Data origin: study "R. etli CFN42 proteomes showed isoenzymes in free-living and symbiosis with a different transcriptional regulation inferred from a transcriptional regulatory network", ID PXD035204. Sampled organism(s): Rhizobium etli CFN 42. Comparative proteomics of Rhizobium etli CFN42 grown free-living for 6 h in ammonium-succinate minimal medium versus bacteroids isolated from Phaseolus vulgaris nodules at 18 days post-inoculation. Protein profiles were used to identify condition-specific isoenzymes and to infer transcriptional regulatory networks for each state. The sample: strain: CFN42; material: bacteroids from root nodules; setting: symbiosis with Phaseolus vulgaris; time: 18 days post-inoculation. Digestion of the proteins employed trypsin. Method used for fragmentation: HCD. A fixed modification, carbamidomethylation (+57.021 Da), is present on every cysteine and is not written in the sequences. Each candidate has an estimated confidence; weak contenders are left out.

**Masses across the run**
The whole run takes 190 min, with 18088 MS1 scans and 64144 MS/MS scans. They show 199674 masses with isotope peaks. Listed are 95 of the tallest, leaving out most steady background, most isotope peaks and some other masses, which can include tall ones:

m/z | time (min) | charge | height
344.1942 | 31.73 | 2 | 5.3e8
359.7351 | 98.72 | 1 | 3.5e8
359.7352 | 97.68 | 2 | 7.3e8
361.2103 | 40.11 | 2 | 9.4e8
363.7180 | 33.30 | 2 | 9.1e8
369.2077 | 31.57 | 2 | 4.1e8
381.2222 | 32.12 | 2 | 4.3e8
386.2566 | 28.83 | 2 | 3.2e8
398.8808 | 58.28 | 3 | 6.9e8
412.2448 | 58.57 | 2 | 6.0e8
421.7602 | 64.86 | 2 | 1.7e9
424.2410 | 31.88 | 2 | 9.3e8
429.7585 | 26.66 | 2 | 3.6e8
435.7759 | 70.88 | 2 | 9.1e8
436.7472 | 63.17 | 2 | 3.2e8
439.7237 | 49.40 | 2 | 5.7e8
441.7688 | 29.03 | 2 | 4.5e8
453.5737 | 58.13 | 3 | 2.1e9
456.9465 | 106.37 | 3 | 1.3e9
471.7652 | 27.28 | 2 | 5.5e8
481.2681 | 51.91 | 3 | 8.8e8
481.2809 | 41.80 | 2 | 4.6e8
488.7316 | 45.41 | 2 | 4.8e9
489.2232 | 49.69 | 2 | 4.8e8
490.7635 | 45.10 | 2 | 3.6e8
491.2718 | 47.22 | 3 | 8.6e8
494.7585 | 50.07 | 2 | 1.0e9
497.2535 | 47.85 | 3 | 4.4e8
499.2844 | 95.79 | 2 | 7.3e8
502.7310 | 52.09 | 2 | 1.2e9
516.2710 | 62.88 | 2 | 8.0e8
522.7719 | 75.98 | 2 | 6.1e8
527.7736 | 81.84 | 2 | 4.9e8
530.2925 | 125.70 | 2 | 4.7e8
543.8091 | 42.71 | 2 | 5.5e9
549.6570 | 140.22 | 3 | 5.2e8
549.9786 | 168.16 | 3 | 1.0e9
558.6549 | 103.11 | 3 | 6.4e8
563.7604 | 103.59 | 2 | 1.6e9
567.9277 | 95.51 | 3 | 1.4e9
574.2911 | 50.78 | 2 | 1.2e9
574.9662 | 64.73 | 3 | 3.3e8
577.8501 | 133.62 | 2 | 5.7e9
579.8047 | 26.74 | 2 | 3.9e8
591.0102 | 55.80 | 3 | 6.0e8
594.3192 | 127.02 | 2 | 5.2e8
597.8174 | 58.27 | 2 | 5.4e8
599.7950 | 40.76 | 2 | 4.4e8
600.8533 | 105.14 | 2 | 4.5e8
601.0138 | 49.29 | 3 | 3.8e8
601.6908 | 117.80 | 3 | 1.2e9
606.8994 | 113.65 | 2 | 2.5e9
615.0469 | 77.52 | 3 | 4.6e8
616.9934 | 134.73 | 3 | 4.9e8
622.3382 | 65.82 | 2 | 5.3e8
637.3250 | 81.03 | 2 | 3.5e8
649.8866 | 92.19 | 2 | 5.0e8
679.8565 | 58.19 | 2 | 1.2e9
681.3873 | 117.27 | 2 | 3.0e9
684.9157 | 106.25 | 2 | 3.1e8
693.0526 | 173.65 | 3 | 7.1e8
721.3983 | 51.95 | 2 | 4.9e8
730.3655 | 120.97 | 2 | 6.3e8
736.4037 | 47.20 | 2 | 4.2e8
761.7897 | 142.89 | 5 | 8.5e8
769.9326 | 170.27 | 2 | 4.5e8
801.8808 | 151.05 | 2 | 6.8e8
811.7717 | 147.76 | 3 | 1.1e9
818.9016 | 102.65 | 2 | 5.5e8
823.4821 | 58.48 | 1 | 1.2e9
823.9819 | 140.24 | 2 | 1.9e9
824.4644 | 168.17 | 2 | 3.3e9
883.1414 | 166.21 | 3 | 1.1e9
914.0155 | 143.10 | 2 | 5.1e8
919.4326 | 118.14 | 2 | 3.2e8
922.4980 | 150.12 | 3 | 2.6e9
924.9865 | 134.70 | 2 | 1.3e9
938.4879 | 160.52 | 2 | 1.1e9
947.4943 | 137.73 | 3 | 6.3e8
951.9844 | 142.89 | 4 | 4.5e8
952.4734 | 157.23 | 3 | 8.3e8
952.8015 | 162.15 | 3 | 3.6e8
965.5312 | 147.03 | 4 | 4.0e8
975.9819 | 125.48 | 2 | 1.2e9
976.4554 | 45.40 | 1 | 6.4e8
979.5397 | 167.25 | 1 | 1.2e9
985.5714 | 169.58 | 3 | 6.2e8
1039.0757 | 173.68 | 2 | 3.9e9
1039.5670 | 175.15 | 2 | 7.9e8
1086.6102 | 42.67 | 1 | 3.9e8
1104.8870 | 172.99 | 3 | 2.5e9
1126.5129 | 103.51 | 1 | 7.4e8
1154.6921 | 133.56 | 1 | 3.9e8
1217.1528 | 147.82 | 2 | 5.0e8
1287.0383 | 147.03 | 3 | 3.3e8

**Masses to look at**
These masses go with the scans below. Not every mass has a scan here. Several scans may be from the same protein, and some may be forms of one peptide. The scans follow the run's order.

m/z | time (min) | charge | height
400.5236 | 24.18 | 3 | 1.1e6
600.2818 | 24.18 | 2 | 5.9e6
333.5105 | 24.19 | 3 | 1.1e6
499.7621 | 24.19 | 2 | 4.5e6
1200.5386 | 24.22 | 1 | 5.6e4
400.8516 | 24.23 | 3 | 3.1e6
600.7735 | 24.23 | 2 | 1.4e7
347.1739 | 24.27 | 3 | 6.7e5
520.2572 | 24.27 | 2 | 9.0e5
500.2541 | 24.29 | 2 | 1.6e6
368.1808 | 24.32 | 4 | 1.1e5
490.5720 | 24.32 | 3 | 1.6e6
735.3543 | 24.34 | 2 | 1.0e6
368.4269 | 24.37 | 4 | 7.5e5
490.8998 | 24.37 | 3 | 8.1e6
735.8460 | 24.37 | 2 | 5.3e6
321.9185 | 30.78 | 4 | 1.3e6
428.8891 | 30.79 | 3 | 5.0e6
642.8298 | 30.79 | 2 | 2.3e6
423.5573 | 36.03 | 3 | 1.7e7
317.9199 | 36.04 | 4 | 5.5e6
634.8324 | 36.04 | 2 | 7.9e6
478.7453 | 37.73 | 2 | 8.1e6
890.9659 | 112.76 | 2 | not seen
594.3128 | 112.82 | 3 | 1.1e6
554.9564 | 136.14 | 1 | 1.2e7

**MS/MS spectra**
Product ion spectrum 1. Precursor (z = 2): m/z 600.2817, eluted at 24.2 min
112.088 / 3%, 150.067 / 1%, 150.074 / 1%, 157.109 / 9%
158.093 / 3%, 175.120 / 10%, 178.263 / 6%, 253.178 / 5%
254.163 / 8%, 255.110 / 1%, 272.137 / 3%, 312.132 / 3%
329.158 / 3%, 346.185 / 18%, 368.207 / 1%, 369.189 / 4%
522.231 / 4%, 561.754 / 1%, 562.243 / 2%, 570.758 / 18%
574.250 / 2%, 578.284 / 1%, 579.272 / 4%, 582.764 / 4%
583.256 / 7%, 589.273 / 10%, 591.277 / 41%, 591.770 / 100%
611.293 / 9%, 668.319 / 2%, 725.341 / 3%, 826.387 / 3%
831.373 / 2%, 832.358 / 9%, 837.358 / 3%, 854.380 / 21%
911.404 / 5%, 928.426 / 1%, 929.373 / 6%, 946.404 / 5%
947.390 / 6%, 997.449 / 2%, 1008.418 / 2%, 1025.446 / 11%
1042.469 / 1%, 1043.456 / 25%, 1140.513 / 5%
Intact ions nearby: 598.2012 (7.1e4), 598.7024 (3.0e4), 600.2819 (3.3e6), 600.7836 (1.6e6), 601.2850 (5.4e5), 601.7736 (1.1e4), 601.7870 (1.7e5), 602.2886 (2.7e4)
Possible identities:
1. RPNGGEGGEGNR	confident
Source protein: ATP-dependent DNA helicase protein (mgpS, Q2K320)
Peak identities: imm(R-NH3) 112.088; y1-H2O+ 157.109; y1-NH3+ 158.093; y1+ 175.120; b2+ 254.163; y2-NH3+ 272.137; y3-NH3+ 329.158; y3+ 346.185; b3+ 368.207; y11++ 522.231; y6+ 589.273; precursor-H2O++ 591.277; precursor-NH3++ 591.770; b6+ 611.293; b7+ 668.319; b8+ 725.341; a9+ 826.387; y9+ 832.358; b9-NH3+ 837.358; b9+ 854.380; b10+ 911.404; y10-NH3+ 929.373; y10+ 946.404; a11+ 997.449; b11-NH3+ 1008.418; b11+ 1025.446; y11+ 1043.456

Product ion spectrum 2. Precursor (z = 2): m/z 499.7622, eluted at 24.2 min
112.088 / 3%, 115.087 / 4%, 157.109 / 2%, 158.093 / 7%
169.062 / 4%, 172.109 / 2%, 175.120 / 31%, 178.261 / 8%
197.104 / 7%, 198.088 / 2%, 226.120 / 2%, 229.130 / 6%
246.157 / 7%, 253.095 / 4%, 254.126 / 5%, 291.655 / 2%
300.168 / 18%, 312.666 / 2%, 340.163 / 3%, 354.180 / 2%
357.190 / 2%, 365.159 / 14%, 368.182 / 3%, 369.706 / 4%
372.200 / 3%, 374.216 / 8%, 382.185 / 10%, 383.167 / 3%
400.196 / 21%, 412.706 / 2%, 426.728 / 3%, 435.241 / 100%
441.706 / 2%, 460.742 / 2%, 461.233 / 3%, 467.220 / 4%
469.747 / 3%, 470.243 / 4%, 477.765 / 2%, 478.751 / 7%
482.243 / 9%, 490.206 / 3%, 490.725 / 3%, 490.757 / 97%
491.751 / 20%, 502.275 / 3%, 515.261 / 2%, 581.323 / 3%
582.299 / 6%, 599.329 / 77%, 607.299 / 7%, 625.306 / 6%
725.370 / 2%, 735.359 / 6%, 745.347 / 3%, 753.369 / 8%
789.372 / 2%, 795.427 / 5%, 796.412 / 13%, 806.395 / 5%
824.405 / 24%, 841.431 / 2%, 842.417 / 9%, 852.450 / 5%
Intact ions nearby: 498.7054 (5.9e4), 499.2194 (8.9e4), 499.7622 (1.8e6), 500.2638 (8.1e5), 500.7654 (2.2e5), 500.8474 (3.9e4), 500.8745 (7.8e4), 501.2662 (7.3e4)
Possible identities:
1. EGGRPQQAR	confident
Source protein: ATP-dependent DNA helicase protein (mgpS, Q2K320)
Peak identities: imm(R-NH3) 112.088; y1-H2O+ 157.109; y1-NH3+ 158.093; b2-H2O+ 169.062; y1+ 175.120; int. PQ 226.120; y2-NH3+ 229.130; y2+ 246.157; y5-NH3++ 291.655; y5++ 300.168; int. PQQ 354.180; y3-NH3+ 357.190; b7-H2O++ 368.182; y6-NH3++ 369.706; a4+ 372.200; y3+ 374.216; b4-H2O+ 382.185; b4-NH3+ 383.167; b4+ 400.196; b8++ 412.706; y8-NH3++ 426.728; y8++ 435.241; precursor-H2O++ 490.757; y4+ 502.275; y5-NH3+ 582.299; y5+ 599.329; b6-H2O+ 607.299; b6+ 625.306; a7+ 725.370; b7-H2O+ 735.359; b7+ 753.369; y7-NH3+ 795.427; a8+ 796.412; b8-H2O+ 806.395; b8+ 824.405; y8-NH3+ 852.450

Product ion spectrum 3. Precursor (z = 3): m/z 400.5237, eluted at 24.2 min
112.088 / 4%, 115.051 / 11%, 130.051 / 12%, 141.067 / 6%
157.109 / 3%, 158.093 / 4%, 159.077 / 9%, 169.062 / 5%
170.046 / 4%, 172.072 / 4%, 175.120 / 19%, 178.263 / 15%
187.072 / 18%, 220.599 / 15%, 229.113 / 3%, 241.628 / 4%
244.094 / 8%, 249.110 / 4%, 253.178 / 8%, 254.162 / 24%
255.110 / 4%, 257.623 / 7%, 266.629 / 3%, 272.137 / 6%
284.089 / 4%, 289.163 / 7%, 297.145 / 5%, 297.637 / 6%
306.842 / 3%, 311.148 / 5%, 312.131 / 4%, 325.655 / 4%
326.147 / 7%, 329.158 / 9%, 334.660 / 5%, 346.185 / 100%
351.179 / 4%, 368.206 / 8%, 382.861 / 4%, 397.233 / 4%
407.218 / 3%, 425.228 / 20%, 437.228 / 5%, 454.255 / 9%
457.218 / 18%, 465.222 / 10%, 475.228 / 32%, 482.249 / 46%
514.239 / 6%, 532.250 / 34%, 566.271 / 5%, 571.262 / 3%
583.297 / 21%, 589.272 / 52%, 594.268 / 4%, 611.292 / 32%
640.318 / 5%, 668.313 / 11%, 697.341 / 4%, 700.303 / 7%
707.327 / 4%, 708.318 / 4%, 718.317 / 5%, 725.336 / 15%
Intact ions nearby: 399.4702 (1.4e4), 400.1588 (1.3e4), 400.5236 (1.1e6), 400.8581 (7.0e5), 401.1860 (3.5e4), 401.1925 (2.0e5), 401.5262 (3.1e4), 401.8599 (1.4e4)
The same neutral mass as scan 1, at another charge and at about the same time. Shared peaks include that scan's b2+, b3+, b6+, b7+, b8+, y1+, y3+ and y6+.
Possible identities:
1. RPNGGEGGEGNR	confident
Source protein: ATP-dependent DNA helicase protein (mgpS, Q2K320)
Peak identities: imm(R-NH3) 112.088; int. GG 115.051; y1-H2O+ 157.109; y1-NH3+ 158.093; int. GE-CO 159.077; int. GE-H2O 169.062; int. NG 172.072; y1+ 175.120; int. GE 187.072; y4-H2O++ 229.113; b5++ 241.628; int. GGE 244.094; b2+ 254.162; y5-H2O++ 257.623; y5++ 266.629; y2-NH3+ 272.137; y2+ 289.163; b6-H2O++ 297.145; b6-NH3++ 297.637; b7-H2O++ 325.655; b7-NH3++ 326.147; y3-NH3+ 329.158; b7++ 334.660; y3+ 346.185; b3-NH3+ 351.179; b3+ 368.206; a4+ 397.233; b4-H2O+ 407.218; b4+ 425.228; a5+ 454.255; y4-H2O+ 457.218; b5-NH3+ 465.222; y4+ 475.228; b5+ 482.249; y5-H2O+ 514.239; y5+ 532.250; y6-H2O+ 571.262; a6+ 583.297; y6+ 589.272; b6-NH3+ 594.268; b6+ 611.292; a7+ 640.318; b7+ 668.313; a8+ 697.341; y7-H2O+ 700.303; b8-H2O+ 707.327; y7+ 718.317; b8+ 725.336

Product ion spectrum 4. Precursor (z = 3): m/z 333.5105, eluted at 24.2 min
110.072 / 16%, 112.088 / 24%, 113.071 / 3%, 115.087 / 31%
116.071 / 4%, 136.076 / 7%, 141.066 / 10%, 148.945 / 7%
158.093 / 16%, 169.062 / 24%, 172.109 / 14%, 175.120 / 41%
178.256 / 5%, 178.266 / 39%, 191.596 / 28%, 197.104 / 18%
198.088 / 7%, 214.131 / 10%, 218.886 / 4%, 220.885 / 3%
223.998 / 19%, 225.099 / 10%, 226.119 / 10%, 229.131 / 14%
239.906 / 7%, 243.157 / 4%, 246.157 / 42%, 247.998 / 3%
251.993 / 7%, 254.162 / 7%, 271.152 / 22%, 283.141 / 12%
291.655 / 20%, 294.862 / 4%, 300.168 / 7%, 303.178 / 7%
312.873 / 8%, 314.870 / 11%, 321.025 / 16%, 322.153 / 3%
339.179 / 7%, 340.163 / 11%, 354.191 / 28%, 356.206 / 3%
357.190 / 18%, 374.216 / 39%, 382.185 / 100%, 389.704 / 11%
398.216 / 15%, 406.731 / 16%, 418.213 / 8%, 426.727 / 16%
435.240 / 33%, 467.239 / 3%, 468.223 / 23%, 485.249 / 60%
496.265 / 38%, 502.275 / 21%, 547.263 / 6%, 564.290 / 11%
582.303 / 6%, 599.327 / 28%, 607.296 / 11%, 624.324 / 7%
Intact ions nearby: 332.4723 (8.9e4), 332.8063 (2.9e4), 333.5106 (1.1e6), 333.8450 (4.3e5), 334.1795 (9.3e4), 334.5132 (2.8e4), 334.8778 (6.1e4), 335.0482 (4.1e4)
Same neutral mass as scan 2, in a different charge state and at about the same time. The peaks in common include scan 2's y1+, y2+, y3+, y4+, y5+, y5++ and y8++.
Possible identities:
1. EGGRPQQAR	confident
Source protein: ATP-dependent DNA helicase protein (mgpS, Q2K320)
Peak identities: imm(R-NH3) 112.088; y1-NH3+ 158.093; b2-H2O+ 169.062; y1+ 175.120; b4-H2O++ 191.596; int. GR 214.131; int. PQ 226.119; y2-NH3+ 229.131; y2+ 246.157; int. RP 254.162; int. GGR 271.152; y5-NH3++ 291.655; y5++ 300.168; y3-H2O+ 356.206; y3-NH3+ 357.190; y3+ 374.216; b4-H2O+ 382.185; y7-NH3++ 398.216; y7++ 406.731; y8-NH3++ 426.727; y8++ 435.240; y4-NH3+ 485.249; y4+ 502.275; y5-NH3+ 582.303; y5+ 599.327; b6-H2O+ 607.296

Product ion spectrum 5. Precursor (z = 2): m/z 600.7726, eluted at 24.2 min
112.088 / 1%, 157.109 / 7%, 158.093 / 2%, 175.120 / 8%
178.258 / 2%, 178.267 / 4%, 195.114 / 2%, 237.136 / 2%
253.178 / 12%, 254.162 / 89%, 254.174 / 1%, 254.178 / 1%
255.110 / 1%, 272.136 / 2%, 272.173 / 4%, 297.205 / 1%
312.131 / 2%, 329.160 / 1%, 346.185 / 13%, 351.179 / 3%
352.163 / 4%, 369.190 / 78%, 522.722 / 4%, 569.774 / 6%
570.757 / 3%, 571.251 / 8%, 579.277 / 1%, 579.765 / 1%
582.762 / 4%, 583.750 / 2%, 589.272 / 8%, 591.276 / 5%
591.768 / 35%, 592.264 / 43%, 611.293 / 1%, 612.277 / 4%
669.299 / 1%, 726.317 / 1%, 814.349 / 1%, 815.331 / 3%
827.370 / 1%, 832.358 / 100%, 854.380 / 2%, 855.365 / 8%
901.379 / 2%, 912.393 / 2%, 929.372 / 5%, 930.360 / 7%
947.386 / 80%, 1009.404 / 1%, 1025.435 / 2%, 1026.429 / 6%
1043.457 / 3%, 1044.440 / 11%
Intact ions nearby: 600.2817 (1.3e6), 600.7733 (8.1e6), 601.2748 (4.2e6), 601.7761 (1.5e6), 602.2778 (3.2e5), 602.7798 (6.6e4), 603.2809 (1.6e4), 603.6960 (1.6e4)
Against scan 3, this peptide measures about 0.98 Da heavier. The peaks in common include that scan's b2+, y1+, y3+ and y6+. Moved by the same mass: that scan's b3+ to 369.190, b6+ to 612.277, b7+ to 669.299, b8+ to 726.317.
Possible identities:
1. RPN(deam)GGEGGEGNR	confident
Source protein: ATP-dependent DNA helicase protein (mgpS, Q2K320)
Peak identities: imm(R-NH3) 112.088; y1-H2O+ 157.109; y1-NH3+ 158.093; y1+ 175.120; b2-NH3+ 237.136; b2+ 254.162; y2-NH3+ 272.136; y3-NH3+ 329.160; y3+ 346.185; b3-H2O+ 351.179; b3-NH3+ 352.163; b3+ 369.190; y11++ 522.722; y6+ 589.272; precursor-H2O++ 591.768; precursor-NH3++ 592.264; b6+ 612.277; b7+ 669.299; b8+ 726.317; y9-H2O+ 814.349; y9-NH3+ 815.331; a9+ 827.370; y9+ 832.358; b9+ 855.365; b10+ 912.393; y10-H2O+ 929.372; y10-NH3+ 930.360; y10+ 947.386; b11-NH3+ 1009.404; b11+ 1026.429; y11+ 1044.440

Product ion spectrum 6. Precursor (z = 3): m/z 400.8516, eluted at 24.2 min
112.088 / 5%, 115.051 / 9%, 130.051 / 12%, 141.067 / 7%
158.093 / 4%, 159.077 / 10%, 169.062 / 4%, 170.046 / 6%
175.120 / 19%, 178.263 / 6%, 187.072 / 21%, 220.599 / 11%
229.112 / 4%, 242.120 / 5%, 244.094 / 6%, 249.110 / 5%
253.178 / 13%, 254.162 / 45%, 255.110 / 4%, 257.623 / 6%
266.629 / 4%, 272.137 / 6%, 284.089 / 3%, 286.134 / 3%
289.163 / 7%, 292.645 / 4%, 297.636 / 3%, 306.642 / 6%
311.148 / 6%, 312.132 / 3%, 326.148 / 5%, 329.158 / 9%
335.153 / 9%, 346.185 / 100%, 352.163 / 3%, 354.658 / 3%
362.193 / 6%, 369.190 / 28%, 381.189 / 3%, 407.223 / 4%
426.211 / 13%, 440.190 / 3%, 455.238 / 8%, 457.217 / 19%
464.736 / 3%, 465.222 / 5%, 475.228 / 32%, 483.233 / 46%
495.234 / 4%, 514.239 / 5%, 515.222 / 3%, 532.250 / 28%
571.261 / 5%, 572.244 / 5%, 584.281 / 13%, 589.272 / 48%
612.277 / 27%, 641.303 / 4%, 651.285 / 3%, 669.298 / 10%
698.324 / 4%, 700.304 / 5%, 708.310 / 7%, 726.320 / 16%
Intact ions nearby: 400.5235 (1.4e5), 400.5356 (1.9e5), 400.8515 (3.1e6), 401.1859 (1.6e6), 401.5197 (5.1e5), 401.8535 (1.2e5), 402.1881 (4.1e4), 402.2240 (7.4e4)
Same neutral mass as scan 5, in a different charge state and at about the same time. The peaks in common include that scan's b2+, b3+, b6+, b7+, b8+, y1+, y3+ and y6+.
Possible identities:
1. RPN(deam)GGEGGEGNR	confident
Source protein: ATP-dependent DNA helicase protein (mgpS, Q2K320)
Peak identities: imm(R-NH3) 112.088; int. GG 115.051; y1-NH3+ 158.093; int. GE-CO 159.077; int. GE-H2O 169.062; y1+ 175.120; int. GE 187.072; y4-H2O++ 229.112; b5++ 242.120; int. GGE 244.094; b2+ 254.162; y5-H2O++ 257.623; y5++ 266.629; y2-NH3+ 272.137; y6-H2O++ 286.134; y2+ 289.163; b6-H2O++ 297.636; b6++ 306.642; b7-H2O++ 326.148; y3-NH3+ 329.158; b7++ 335.153; y3+ 346.185; b3-NH3+ 352.163; b8-H2O++ 354.658; b3+ 369.190; b4+ 426.211; a5+ 455.238; y4-H2O+ 457.217; b5-H2O+ 465.222; y4+ 475.228; b5+ 483.233; y5-H2O+ 514.239; y5-NH3+ 515.222; y5+ 532.250; y6-H2O+ 571.261; y6-NH3+ 572.244; a6+ 584.281; y6+ 589.272; b6+ 612.277; a7+ 641.303; b7-H2O+ 651.285; b7+ 669.298; a8+ 698.324; y7-H2O+ 700.304; b8-H2O+ 708.310; b8+ 726.320

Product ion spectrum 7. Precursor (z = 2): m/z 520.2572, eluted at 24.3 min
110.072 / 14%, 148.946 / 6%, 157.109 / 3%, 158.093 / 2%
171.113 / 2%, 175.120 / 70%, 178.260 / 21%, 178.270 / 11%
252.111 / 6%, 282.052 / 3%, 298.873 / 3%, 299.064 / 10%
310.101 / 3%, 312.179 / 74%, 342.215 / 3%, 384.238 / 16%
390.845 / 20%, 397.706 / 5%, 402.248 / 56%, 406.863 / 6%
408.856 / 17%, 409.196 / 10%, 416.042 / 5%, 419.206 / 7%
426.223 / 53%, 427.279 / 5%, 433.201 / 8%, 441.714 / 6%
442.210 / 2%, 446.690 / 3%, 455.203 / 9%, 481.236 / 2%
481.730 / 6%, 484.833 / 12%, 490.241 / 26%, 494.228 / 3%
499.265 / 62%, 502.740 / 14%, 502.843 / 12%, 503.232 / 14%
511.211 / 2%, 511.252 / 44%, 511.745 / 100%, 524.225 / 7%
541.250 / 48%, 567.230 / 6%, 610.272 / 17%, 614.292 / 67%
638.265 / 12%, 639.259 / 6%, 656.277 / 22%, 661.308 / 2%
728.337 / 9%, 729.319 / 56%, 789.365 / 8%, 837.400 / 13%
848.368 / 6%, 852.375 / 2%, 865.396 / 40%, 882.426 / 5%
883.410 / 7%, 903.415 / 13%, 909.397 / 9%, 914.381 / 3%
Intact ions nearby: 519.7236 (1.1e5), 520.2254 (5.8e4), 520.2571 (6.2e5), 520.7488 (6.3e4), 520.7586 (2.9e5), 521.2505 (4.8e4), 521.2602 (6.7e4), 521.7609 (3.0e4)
Possible identities:
1. LGGRN(deam)DNHR	confident
Source protein: ATP-dependent DNA helicase protein (mgpS, Q2K320)
Peak identities: imm(H) 110.072; y1-H2O+ 157.109; y1-NH3+ 158.093; b2+ 171.113; y1+ 175.120; int. NH 252.111; y2+ 312.179; b4+ 384.238; y3-NH3+ 409.196; y3+ 426.223; b8++ 433.201; y8-NH3++ 455.203; b5+ 499.265; precursor-H2O++ 511.252; precursor-NH3++ 511.745; y4-NH3+ 524.225; y4+ 541.250; b6+ 614.292; y5-H2O+ 638.265; y5+ 656.277; b7+ 728.337; a8+ 837.400; b8-NH3+ 848.368; y7-NH3+ 852.375; b8+ 865.396; y8-NH3+ 909.397

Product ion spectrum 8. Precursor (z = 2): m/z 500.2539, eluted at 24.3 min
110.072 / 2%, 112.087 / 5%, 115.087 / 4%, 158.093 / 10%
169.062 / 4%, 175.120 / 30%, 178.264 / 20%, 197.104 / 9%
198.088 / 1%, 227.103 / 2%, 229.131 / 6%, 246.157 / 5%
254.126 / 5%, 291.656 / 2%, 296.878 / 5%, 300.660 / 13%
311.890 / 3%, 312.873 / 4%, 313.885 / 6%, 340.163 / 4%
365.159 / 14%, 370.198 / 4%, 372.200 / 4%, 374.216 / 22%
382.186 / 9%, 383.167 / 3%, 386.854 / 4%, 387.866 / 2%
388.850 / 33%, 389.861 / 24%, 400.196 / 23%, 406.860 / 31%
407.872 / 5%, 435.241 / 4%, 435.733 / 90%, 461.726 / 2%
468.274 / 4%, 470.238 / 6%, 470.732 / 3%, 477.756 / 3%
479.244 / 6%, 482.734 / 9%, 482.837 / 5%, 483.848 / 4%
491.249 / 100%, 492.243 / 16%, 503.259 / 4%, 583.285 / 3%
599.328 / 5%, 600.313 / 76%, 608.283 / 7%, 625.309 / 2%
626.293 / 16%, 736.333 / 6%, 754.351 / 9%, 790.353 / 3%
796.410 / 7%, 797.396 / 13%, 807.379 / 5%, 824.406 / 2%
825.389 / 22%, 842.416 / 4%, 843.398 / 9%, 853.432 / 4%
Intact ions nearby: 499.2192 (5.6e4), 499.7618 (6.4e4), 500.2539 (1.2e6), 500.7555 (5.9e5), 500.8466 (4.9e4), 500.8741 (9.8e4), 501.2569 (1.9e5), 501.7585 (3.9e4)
Compared with scan 2, the neutral mass is about 0.98 Da heavier. Recurring here: scan 2's b4+, y1+, y2+ and y3+. Moved by the same mass: scan 2's b6+ to 626.293, b7+ to 754.351, b8+ to 825.389, y4+ to 503.259, y5+ to 600.313.
Possible identities:
1. EGGRPQ(deam)QAR	fairly confident
2. EGGRPQQ(deam)AR	doubtful
Positional isomers that this scan does not fully resolve.
Source protein: ATP-dependent DNA helicase protein (mgpS, Q2K320)
Peak identities, taking the likeliest candidate: imm(R-NH3) 112.087; y1-NH3+ 158.093; b2-H2O+ 169.062; y1+ 175.120; int. PQ(deam) 227.103; y2-NH3+ 229.131; y2+ 246.157; y5++ 300.660; y6-NH3++ 370.198; a4+ 372.200; y3+ 374.216; b4-H2O+ 382.186; b4-NH3+ 383.167; b4+ 400.196; y8++ 435.733; precursor-H2O++ 491.249; y4+ 503.259; y5-NH3+ 583.285; y5+ 600.313; b6-H2O+ 608.283; b6+ 626.293; b7+ 754.351; y7-NH3+ 796.410; a8+ 797.396; b8-H2O+ 807.379; b8+ 825.389; y8-NH3+ 853.432

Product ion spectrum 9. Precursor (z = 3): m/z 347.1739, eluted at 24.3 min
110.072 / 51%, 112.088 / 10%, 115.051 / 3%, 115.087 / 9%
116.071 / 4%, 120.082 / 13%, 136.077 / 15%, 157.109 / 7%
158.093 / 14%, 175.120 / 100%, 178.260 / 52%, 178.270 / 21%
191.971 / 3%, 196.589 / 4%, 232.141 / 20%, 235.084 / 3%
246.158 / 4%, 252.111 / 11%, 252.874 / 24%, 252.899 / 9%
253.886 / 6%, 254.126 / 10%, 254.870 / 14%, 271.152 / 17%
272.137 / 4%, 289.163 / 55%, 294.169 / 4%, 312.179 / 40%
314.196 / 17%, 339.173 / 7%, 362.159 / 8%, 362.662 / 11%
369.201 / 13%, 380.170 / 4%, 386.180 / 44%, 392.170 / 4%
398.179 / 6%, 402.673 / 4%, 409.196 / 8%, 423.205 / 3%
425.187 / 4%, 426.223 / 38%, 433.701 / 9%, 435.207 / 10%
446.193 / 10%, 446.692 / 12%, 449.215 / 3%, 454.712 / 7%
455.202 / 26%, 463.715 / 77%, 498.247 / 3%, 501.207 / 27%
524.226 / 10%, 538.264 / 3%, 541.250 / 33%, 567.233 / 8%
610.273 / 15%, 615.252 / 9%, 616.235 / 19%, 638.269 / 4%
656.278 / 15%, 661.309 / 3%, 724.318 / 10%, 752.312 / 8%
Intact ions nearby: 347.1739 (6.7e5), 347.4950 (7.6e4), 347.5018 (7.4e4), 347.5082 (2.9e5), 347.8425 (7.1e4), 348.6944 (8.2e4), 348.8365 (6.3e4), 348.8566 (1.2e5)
Same neutral mass as scan 7, in a different charge state and at about the same time. The peaks in common include scan 7's y1+, y2+, y3+, y4+ and y5+.
Possible identities:
1. LGGRN(deam)DNHR	confident
Source protein: ATP-dependent DNA helicase protein (mgpS, Q2K320)
Peak identities: imm(H) 110.072; imm(R-NH3) 112.088; int. GG 115.051; y1-H2O+ 157.109; y1-NH3+ 158.093; y1+ 175.120; int. NH 252.111; int. GGR 271.152; int. RN(deam) 272.137; y2-H2O+ 294.169; y2+ 312.179; int. GGRN(deam) 386.180; y6-NH3++ 398.179; y3-NH3+ 409.196; y3+ 426.223; y7++ 435.207; y8-H2O++ 454.712; y8-NH3++ 455.202; y8++ 463.715; int. RN(deam)DN 501.207; y4-NH3+ 524.226; y4+ 541.250; y5-H2O+ 638.269; y5+ 656.278

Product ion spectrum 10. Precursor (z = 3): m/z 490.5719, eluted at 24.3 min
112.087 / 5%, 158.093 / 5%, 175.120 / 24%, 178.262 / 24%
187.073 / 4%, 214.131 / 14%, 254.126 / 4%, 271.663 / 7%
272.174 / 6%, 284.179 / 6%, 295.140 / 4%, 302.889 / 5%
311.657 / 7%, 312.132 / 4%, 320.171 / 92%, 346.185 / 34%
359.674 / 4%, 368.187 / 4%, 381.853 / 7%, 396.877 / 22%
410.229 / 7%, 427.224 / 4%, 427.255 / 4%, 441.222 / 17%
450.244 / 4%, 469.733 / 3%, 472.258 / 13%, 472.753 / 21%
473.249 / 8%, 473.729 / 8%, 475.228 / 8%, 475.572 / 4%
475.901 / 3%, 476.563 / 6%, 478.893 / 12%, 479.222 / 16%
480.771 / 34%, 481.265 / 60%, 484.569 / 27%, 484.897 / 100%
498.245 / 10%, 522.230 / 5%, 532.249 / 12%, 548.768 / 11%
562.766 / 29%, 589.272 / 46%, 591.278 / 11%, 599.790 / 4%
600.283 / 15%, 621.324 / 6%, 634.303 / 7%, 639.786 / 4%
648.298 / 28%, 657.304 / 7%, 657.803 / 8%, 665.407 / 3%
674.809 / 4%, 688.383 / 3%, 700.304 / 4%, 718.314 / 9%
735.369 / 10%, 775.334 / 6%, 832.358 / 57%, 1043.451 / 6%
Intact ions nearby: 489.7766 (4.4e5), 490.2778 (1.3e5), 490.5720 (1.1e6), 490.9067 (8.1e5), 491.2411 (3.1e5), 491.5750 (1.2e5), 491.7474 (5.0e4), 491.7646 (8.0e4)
Compared with scan 3, the neutral mass is about 270.14 Da heavier. Recurring here: scan 3's y1+, y3+, y4+, y5+, y6+ and y7+. Shifted by that mass, divided by the ion's charge: scan 3's b7++ to 469.733 (b9++ here).
Possible identities:
1. NRRPNGGEGGEGNR	confident
Source protein: ATP-dependent DNA helicase protein (mgpS, Q2K320)
Peak identities: imm(R-NH3) 112.087; y1-NH3+ 158.093; y1+ 175.120; int. GE 187.073; b3++ 214.131; b2-NH3+ 254.126; y6++ 295.140; y3+ 346.185; b7-NH3++ 368.187; b3-NH3+ 410.229; b3+ 427.255; b8++ 441.222; b9++ 469.733; y4+ 475.228; precursor-H2O+++ 484.569; precursor-NH3+++ 484.897; b10++ 498.245; y11++ 522.230; y5+ 532.249; b11++ 562.766; y6+ 589.272; b12++ 591.278; y12++ 600.283; b5-NH3+ 621.324; b13-NH3++ 639.786; b13++ 648.298; y7-H2O+ 700.304; y7+ 718.314; b7-NH3+ 735.369; y8+ 775.334; y9+ 832.358; y11+ 1043.451

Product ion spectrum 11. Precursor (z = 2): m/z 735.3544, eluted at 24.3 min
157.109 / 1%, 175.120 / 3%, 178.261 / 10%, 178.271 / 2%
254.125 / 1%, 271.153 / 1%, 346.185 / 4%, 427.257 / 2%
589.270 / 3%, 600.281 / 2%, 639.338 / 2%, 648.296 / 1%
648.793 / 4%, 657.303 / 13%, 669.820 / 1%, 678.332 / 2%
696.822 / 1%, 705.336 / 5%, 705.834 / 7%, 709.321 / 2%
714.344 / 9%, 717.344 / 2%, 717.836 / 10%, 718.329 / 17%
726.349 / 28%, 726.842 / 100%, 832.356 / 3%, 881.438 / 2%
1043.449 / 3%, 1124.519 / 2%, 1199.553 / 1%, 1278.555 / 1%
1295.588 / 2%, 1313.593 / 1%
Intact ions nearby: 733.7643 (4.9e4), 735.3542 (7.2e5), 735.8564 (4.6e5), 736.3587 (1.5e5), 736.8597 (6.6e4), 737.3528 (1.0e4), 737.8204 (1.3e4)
The same neutral mass as scan 10, in a different charge state and at about the same time. Shared peaks include that scan's b3+, b13++, y1+, y3+, y6+, y9+, y11+ and y12++.
Possible identities:
1. NRRPNGGEGGEGNR	confident
Source protein: ATP-dependent DNA helicase protein (mgpS, Q2K320)
Peak identities: y1-H2O+ 157.109; y1+ 175.120; b2-NH3+ 254.125; b2+ 271.153; y3+ 346.185; b3+ 427.257; y6+ 589.270; y12++ 600.281; b13++ 648.296; y13-NH3++ 669.820; y13++ 678.332; precursor-H2O++ 726.349; precursor-NH3++ 726.842; y9+ 832.356; b8+ 881.438; y11+ 1043.449; b11+ 1124.519; y12+ 1199.553; b13-NH3+ 1278.555; b13+ 1295.588

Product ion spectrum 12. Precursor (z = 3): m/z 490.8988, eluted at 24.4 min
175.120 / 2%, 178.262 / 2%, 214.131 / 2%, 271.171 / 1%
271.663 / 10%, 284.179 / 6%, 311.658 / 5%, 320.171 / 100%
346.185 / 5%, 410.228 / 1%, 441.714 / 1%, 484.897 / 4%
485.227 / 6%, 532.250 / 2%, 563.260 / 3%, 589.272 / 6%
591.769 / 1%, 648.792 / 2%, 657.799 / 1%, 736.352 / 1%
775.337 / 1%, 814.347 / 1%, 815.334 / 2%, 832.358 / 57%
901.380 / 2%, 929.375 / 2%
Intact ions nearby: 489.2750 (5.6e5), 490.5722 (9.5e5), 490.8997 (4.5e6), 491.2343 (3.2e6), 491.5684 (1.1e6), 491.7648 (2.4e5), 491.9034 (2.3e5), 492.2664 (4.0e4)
Compared with scan 11, this peptide measures about 0.98 Da heavier. Recurring here: that scan's y1+, y3+, y6+ and y9+. Moved by the same mass, divided by the ion's charge: scan 11's b13++ to 648.792.
Possible identities:
1. NRRPN(deam)GGEGGEGNR	confident
Source protein: ATP-dependent DNA helicase protein (mgpS, Q2K320)
Peak identities: y1+ 175.120; b3++ 214.131; b5-NH3++ 311.658; b5++ 320.171; y3+ 346.185; b3-NH3+ 410.228; b8++ 441.714; precursor-H2O+++ 484.897; precursor-NH3+++ 485.227; y5+ 532.250; b11++ 563.260; y6+ 589.272; b12++ 591.769; b13++ 648.792; b7-NH3+ 736.352; y8+ 775.337; y9-H2O+ 814.347; y9-NH3+ 815.334; y9+ 832.358; y10-H2O+ 929.375

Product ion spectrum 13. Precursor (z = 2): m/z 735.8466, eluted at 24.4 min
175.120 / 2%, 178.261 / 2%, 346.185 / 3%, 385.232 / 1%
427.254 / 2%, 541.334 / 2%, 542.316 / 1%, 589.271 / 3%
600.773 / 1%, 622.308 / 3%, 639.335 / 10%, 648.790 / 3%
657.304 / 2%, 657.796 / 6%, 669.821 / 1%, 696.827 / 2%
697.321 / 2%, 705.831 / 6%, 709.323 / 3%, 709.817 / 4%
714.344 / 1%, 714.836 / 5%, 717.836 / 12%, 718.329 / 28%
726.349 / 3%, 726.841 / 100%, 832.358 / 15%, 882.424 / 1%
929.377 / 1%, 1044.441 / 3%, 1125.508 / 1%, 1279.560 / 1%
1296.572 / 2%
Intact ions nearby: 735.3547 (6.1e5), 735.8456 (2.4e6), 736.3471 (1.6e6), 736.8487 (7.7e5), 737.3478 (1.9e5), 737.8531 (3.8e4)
The same neutral mass as scan 12, in a different charge state and at about the same time. Shared peaks include scan 12's b13++, y1+, y3+, y6+ and y9+.
Possible identities:
1. NRRPN(deam)GGEGGEGNR	fairly confident
Source protein: ATP-dependent DNA helicase protein (mgpS, Q2K320)
Peak identities: y1+ 175.120; y3+ 346.185; b3+ 427.254; y6+ 589.271; y12++ 600.773; b5-NH3+ 622.308; b5+ 639.335; b13++ 648.790; y13-H2O++ 669.821; precursor-H2O++ 726.841; y9+ 832.358; b8+ 882.424; y10-H2O+ 929.377; y11+ 1044.441; b11+ 1125.508; b13+ 1296.572

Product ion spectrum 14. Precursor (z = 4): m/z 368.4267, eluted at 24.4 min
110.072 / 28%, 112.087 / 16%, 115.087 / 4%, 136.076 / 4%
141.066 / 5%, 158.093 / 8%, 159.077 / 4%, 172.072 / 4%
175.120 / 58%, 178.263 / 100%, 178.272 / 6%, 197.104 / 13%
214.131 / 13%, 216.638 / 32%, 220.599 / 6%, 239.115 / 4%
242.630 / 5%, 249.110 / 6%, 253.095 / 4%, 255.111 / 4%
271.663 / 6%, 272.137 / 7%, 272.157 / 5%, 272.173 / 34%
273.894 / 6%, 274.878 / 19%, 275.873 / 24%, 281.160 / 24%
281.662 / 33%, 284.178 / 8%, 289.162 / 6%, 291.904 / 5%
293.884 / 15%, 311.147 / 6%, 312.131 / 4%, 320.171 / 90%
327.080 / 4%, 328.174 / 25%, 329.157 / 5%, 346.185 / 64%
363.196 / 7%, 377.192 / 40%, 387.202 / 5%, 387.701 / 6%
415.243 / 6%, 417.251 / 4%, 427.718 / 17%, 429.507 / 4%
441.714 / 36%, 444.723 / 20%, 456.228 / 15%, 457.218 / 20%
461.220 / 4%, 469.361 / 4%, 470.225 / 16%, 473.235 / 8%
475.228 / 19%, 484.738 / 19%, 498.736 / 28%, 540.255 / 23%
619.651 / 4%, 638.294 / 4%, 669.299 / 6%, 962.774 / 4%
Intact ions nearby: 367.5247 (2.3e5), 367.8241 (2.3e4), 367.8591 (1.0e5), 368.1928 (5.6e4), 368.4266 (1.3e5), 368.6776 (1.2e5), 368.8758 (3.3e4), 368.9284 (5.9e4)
The same neutral mass as scan 12, in a different charge state and at about the same time. The peaks in common include scan 12's b3++, b5++, b8++, y1+ and y3+.
Possible identities:
1. NRRPN(deam)GGEGGEGNR	tentative
2. N(deam)RRPNGGEGGEGNR	tentative
Positional isomers that this scan does not fully resolve.
Source protein: ATP-dependent DNA helicase protein (mgpS, Q2K320)
Peak identities, taking the likeliest candidate: imm(R-NH3) 112.087; y1-NH3+ 158.093; y1+ 175.120; b3++ 214.131; y2-NH3+ 272.137; y2+ 289.162; b5++ 320.171; y3-H2O+ 328.174; y3-NH3+ 329.157; y3+ 346.185; b7++ 377.192; b8++ 441.714; y4-H2O+ 457.218; b9-H2O++ 461.220; b9++ 470.225; y4+ 475.228; b10++ 498.736

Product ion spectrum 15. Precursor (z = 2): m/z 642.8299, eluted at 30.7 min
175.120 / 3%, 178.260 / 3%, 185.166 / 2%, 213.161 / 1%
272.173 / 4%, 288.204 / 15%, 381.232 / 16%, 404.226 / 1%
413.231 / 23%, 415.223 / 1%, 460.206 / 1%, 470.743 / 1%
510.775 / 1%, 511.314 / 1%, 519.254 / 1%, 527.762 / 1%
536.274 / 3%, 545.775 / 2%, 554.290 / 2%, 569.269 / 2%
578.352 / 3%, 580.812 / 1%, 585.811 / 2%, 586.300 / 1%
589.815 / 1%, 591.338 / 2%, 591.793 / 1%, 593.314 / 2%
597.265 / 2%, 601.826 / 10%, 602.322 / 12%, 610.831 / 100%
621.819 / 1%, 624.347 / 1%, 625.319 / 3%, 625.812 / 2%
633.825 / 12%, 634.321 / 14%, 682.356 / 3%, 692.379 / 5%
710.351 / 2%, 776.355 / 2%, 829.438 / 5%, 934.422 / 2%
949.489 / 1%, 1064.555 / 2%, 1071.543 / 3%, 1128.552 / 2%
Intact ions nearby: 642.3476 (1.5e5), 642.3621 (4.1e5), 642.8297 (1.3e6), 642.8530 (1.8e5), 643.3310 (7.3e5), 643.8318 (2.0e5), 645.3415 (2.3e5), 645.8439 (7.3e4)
Possible identities:
1. LSGSDHIM(ox)RPR	confident
Source protein: ATP-dependent DNA helicase protein (mgpS, Q2K320)
Peak identities: y1+ 175.120; y2+ 272.173; y6-CH4SO++ 381.232; y6++ 413.231; b5+ 460.206; y7++ 470.743; y4-CH4SO+ 511.314; int. HIM(ox)R 554.290; a6+ 569.269; b6+ 597.265; precursor-CH4SO++ 610.831; precursor-H2O++ 633.825; precursor-NH3++ 634.321; a7+ 682.356; b7+ 710.351; b9-CH4SO+ 949.489

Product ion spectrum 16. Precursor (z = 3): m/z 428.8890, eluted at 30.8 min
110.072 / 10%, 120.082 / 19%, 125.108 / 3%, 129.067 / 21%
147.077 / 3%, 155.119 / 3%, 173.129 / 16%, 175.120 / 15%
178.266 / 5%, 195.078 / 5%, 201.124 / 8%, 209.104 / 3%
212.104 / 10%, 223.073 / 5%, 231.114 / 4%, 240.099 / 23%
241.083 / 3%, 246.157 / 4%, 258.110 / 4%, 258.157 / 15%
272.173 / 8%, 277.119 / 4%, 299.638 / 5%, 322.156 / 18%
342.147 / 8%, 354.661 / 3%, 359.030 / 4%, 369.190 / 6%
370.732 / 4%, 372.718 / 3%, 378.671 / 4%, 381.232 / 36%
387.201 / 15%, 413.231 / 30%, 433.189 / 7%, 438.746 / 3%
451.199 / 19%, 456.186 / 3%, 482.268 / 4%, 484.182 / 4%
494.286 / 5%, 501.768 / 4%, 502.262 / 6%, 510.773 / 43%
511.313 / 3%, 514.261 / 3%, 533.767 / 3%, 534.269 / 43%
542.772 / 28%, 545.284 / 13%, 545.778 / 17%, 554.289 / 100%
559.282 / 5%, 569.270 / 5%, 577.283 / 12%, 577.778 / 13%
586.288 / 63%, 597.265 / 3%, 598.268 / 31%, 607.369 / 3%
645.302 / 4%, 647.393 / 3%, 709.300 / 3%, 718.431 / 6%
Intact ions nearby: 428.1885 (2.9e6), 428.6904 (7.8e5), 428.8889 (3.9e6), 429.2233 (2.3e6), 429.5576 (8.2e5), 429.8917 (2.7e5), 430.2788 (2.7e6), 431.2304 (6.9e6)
Same neutral mass as scan 15, in a different charge state and at about the same time. Recurring here: that scan's b6+, y1+, y2+ and y6++.
Possible identities:
1. LSGSDHIM(ox)RPR	confident
Source protein: ATP-dependent DNA helicase protein (mgpS, Q2K320)
Peak identities: imm(H) 110.072; a2+ 173.129; y1+ 175.120; b2+ 201.124; y2+ 272.173; y6-CH4SO++ 381.232; y6++ 413.231; y9-CH4SO++ 510.773; y4-CH4SO+ 511.313; y8++ 514.261; y9-H2O++ 533.767; y9++ 542.772; y10-CH4SO++ 554.289; a6+ 569.270; y10-H2O++ 577.283; y10-NH3++ 577.778; y10++ 586.288; b6+ 597.265

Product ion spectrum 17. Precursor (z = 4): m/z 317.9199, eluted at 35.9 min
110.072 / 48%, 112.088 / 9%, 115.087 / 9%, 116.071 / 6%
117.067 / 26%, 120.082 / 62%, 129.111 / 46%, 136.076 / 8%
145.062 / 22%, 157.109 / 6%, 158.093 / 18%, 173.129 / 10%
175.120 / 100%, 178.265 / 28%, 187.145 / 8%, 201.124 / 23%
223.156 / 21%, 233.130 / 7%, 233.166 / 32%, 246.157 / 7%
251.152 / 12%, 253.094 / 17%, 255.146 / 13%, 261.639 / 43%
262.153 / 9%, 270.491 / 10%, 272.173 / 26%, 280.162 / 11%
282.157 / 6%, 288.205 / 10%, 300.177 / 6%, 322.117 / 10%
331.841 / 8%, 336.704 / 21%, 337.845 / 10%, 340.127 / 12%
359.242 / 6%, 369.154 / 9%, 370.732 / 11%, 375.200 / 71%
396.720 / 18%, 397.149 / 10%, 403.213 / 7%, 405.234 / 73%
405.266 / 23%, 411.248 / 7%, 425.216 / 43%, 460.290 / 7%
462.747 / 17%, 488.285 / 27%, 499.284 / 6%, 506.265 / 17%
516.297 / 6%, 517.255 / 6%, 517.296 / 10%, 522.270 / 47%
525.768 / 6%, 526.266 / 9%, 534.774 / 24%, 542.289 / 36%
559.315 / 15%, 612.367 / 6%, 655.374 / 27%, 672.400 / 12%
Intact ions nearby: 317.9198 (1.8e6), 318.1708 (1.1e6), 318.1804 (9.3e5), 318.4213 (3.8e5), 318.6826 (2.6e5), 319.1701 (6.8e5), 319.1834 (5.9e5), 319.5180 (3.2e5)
Against scan 16, the neutral mass is about 15.99 Da lighter. Recurring here: scan 16's b2+, y1+ and y2+. Moved by the same mass, divided by the ion's charge: scan 16's y6++ to 405.234, y8++ to 506.265, y9++ to 534.774.
Possible identities:
1. LSGSDHIMRPR	confident
Source protein: ATP-dependent DNA helicase protein (mgpS, Q2K320)
Peak identities: imm(H) 110.072; imm(R-NH3) 112.088; int. SG-CO 117.067; int. SG 145.062; y1-H2O+ 157.109; y1-NH3+ 158.093; a2+ 173.129; y1+ 175.120; b2+ 201.124; int. HI-CO 223.156; int. HI 251.152; int. DH 253.094; y2-NH3+ 255.146; y6+++ 270.491; y2+ 272.173; y4++ 280.162; int. SDH-H2O 322.117; y5++ 336.704; y8+++ 337.845; int. SDH 340.127; y6-NH3++ 396.720; int. GSDH 397.149; y6++ 405.234; y3-NH3+ 411.248; y7++ 462.747; y8++ 506.265; y9-H2O++ 525.768; y9-NH3++ 526.266; y9++ 534.774; y4-NH3+ 542.289; y4+ 559.315; y5-NH3+ 655.374; y5+ 672.400

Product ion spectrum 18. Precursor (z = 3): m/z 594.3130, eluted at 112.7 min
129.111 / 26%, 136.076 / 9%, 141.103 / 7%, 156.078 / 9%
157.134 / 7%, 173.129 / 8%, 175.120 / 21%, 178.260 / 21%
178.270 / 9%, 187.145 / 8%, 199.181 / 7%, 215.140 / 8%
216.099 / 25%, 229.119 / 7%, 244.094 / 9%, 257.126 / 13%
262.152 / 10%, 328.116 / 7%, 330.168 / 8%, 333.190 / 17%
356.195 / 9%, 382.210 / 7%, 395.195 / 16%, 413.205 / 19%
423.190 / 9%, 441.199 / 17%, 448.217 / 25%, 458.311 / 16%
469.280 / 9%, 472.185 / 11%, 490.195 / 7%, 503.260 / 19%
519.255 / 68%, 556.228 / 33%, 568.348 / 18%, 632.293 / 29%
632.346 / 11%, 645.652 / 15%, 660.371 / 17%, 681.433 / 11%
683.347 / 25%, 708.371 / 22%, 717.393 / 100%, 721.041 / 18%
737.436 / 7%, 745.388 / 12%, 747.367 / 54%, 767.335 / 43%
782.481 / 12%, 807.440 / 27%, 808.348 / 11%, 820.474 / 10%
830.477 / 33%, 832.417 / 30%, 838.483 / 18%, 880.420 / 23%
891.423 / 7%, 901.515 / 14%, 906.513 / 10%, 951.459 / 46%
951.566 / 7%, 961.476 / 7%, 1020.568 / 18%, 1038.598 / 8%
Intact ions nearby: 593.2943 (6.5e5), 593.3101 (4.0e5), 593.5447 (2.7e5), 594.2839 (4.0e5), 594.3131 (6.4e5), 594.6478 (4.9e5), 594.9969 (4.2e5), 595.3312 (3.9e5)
Possible identities:
1. LHAAGN(deam)SDLAIGSDGLIR	leaning
Source protein: ATP-dependent DNA helicase protein (mgpS, Q2K320), if the peptide is right
Peak identities: y1+ 175.120; int. AGN(deam) 244.094; y4+ 458.311; y6+ 660.371; y7+ 717.393; b16++ 747.367; b8+ 767.335; y8+ 830.477; b9+ 880.420; y9+ 901.515; b10+ 951.459

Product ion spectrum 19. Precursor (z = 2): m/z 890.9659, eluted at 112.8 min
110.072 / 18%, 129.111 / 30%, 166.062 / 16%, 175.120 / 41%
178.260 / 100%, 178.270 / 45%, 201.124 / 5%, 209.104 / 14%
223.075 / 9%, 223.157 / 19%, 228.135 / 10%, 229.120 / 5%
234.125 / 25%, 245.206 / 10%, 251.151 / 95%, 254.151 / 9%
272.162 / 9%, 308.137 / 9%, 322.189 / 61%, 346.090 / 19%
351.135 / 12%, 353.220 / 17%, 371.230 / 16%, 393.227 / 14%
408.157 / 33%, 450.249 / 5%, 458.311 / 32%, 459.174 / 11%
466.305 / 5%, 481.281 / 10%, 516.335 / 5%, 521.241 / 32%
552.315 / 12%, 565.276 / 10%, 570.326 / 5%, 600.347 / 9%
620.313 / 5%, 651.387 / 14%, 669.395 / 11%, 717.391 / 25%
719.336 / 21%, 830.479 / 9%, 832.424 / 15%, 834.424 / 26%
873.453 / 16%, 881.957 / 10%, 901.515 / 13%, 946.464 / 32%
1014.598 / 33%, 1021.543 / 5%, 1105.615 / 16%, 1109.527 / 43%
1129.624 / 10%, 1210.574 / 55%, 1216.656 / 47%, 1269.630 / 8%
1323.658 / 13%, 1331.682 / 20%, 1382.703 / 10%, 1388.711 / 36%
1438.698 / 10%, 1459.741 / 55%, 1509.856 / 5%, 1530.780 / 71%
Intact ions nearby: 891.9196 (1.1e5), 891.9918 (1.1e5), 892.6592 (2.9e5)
Possible identities:
1. LHAAGN(deam)SDLAIGSDGLIR	confident
Source protein: ATP-dependent DNA helicase protein (mgpS, Q2K320)
Peak identities: imm(H) 110.072; y1+ 175.120; int. DL-CO 201.124; int. HA 209.104; a2+ 223.157; int. DL 229.120; b2+ 251.151; b3+ 322.189; b4+ 393.227; b5+ 450.249; y4+ 458.311; b6+ 565.276; y7+ 717.391; y8+ 830.479; y17++ 834.424; precursor-H2O++ 881.957; y9+ 901.515; y10+ 1014.598; y11+ 1129.624; y12+ 1216.656; y13+ 1331.682; y14+ 1388.711; y15+ 1459.741; y16+ 1530.780

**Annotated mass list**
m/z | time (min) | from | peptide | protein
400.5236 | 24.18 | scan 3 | RPNGGEGGEGNR | mgpS
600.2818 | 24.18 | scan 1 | RPNGGEGGEGNR | mgpS
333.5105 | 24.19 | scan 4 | EGGRPQQAR | mgpS
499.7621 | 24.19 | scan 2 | EGGRPQQAR | mgpS
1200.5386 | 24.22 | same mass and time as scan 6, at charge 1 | RPN(deam)GGEGGEGNR | mgpS
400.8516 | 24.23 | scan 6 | RPN(deam)GGEGGEGNR | mgpS
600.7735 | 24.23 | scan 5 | RPN(deam)GGEGGEGNR | mgpS
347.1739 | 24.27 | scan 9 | LGGRN(deam)DNHR | mgpS
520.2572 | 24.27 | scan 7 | LGGRN(deam)DNHR | mgpS
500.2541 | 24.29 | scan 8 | EGGRPQ(deam)QAR (site uncertain) | mgpS
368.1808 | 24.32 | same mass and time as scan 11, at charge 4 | NRRPNGGEGGEGNR | mgpS
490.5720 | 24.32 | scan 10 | NRRPNGGEGGEGNR | mgpS
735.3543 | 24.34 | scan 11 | NRRPNGGEGGEGNR | mgpS
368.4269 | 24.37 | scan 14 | NRRPN(deam)GGEGGEGNR (site uncertain) | mgpS
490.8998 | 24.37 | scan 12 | NRRPN(deam)GGEGGEGNR | mgpS
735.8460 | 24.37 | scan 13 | NRRPN(deam)GGEGGEGNR | mgpS
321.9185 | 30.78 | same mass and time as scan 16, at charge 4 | LSGSDHIM(ox)RPR | mgpS
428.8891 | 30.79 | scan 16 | LSGSDHIM(ox)RPR | mgpS
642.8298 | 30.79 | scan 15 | LSGSDHIM(ox)RPR | mgpS
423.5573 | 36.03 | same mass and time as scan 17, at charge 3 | LSGSDHIMRPR | mgpS
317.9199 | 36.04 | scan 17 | LSGSDHIMRPR | mgpS
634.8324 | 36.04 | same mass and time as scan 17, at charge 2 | LSGSDHIMRPR | mgpS
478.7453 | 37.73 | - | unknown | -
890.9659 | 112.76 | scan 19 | LHAAGN(deam)SDLAIGSDGLIR | mgpS
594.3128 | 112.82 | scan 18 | LHAAGN(deam)SDLAIGSDGLIR (uncertain) | mgpS, if the peptide is right
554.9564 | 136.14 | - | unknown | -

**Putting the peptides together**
- Scans 1, 2, 3, 4, 5, 6, 7, 8, 9, 10, 11, 12, 13, 14, 15, 16, 17 and 19: 6 peptides of ATP-dependent DNA helicase protein (mgpS, Q2K320). These scans cover residues 543-560, 569-579, 911-919, 940-953 and 972-980 of its 1052 residues. Scan 18 may belong here too.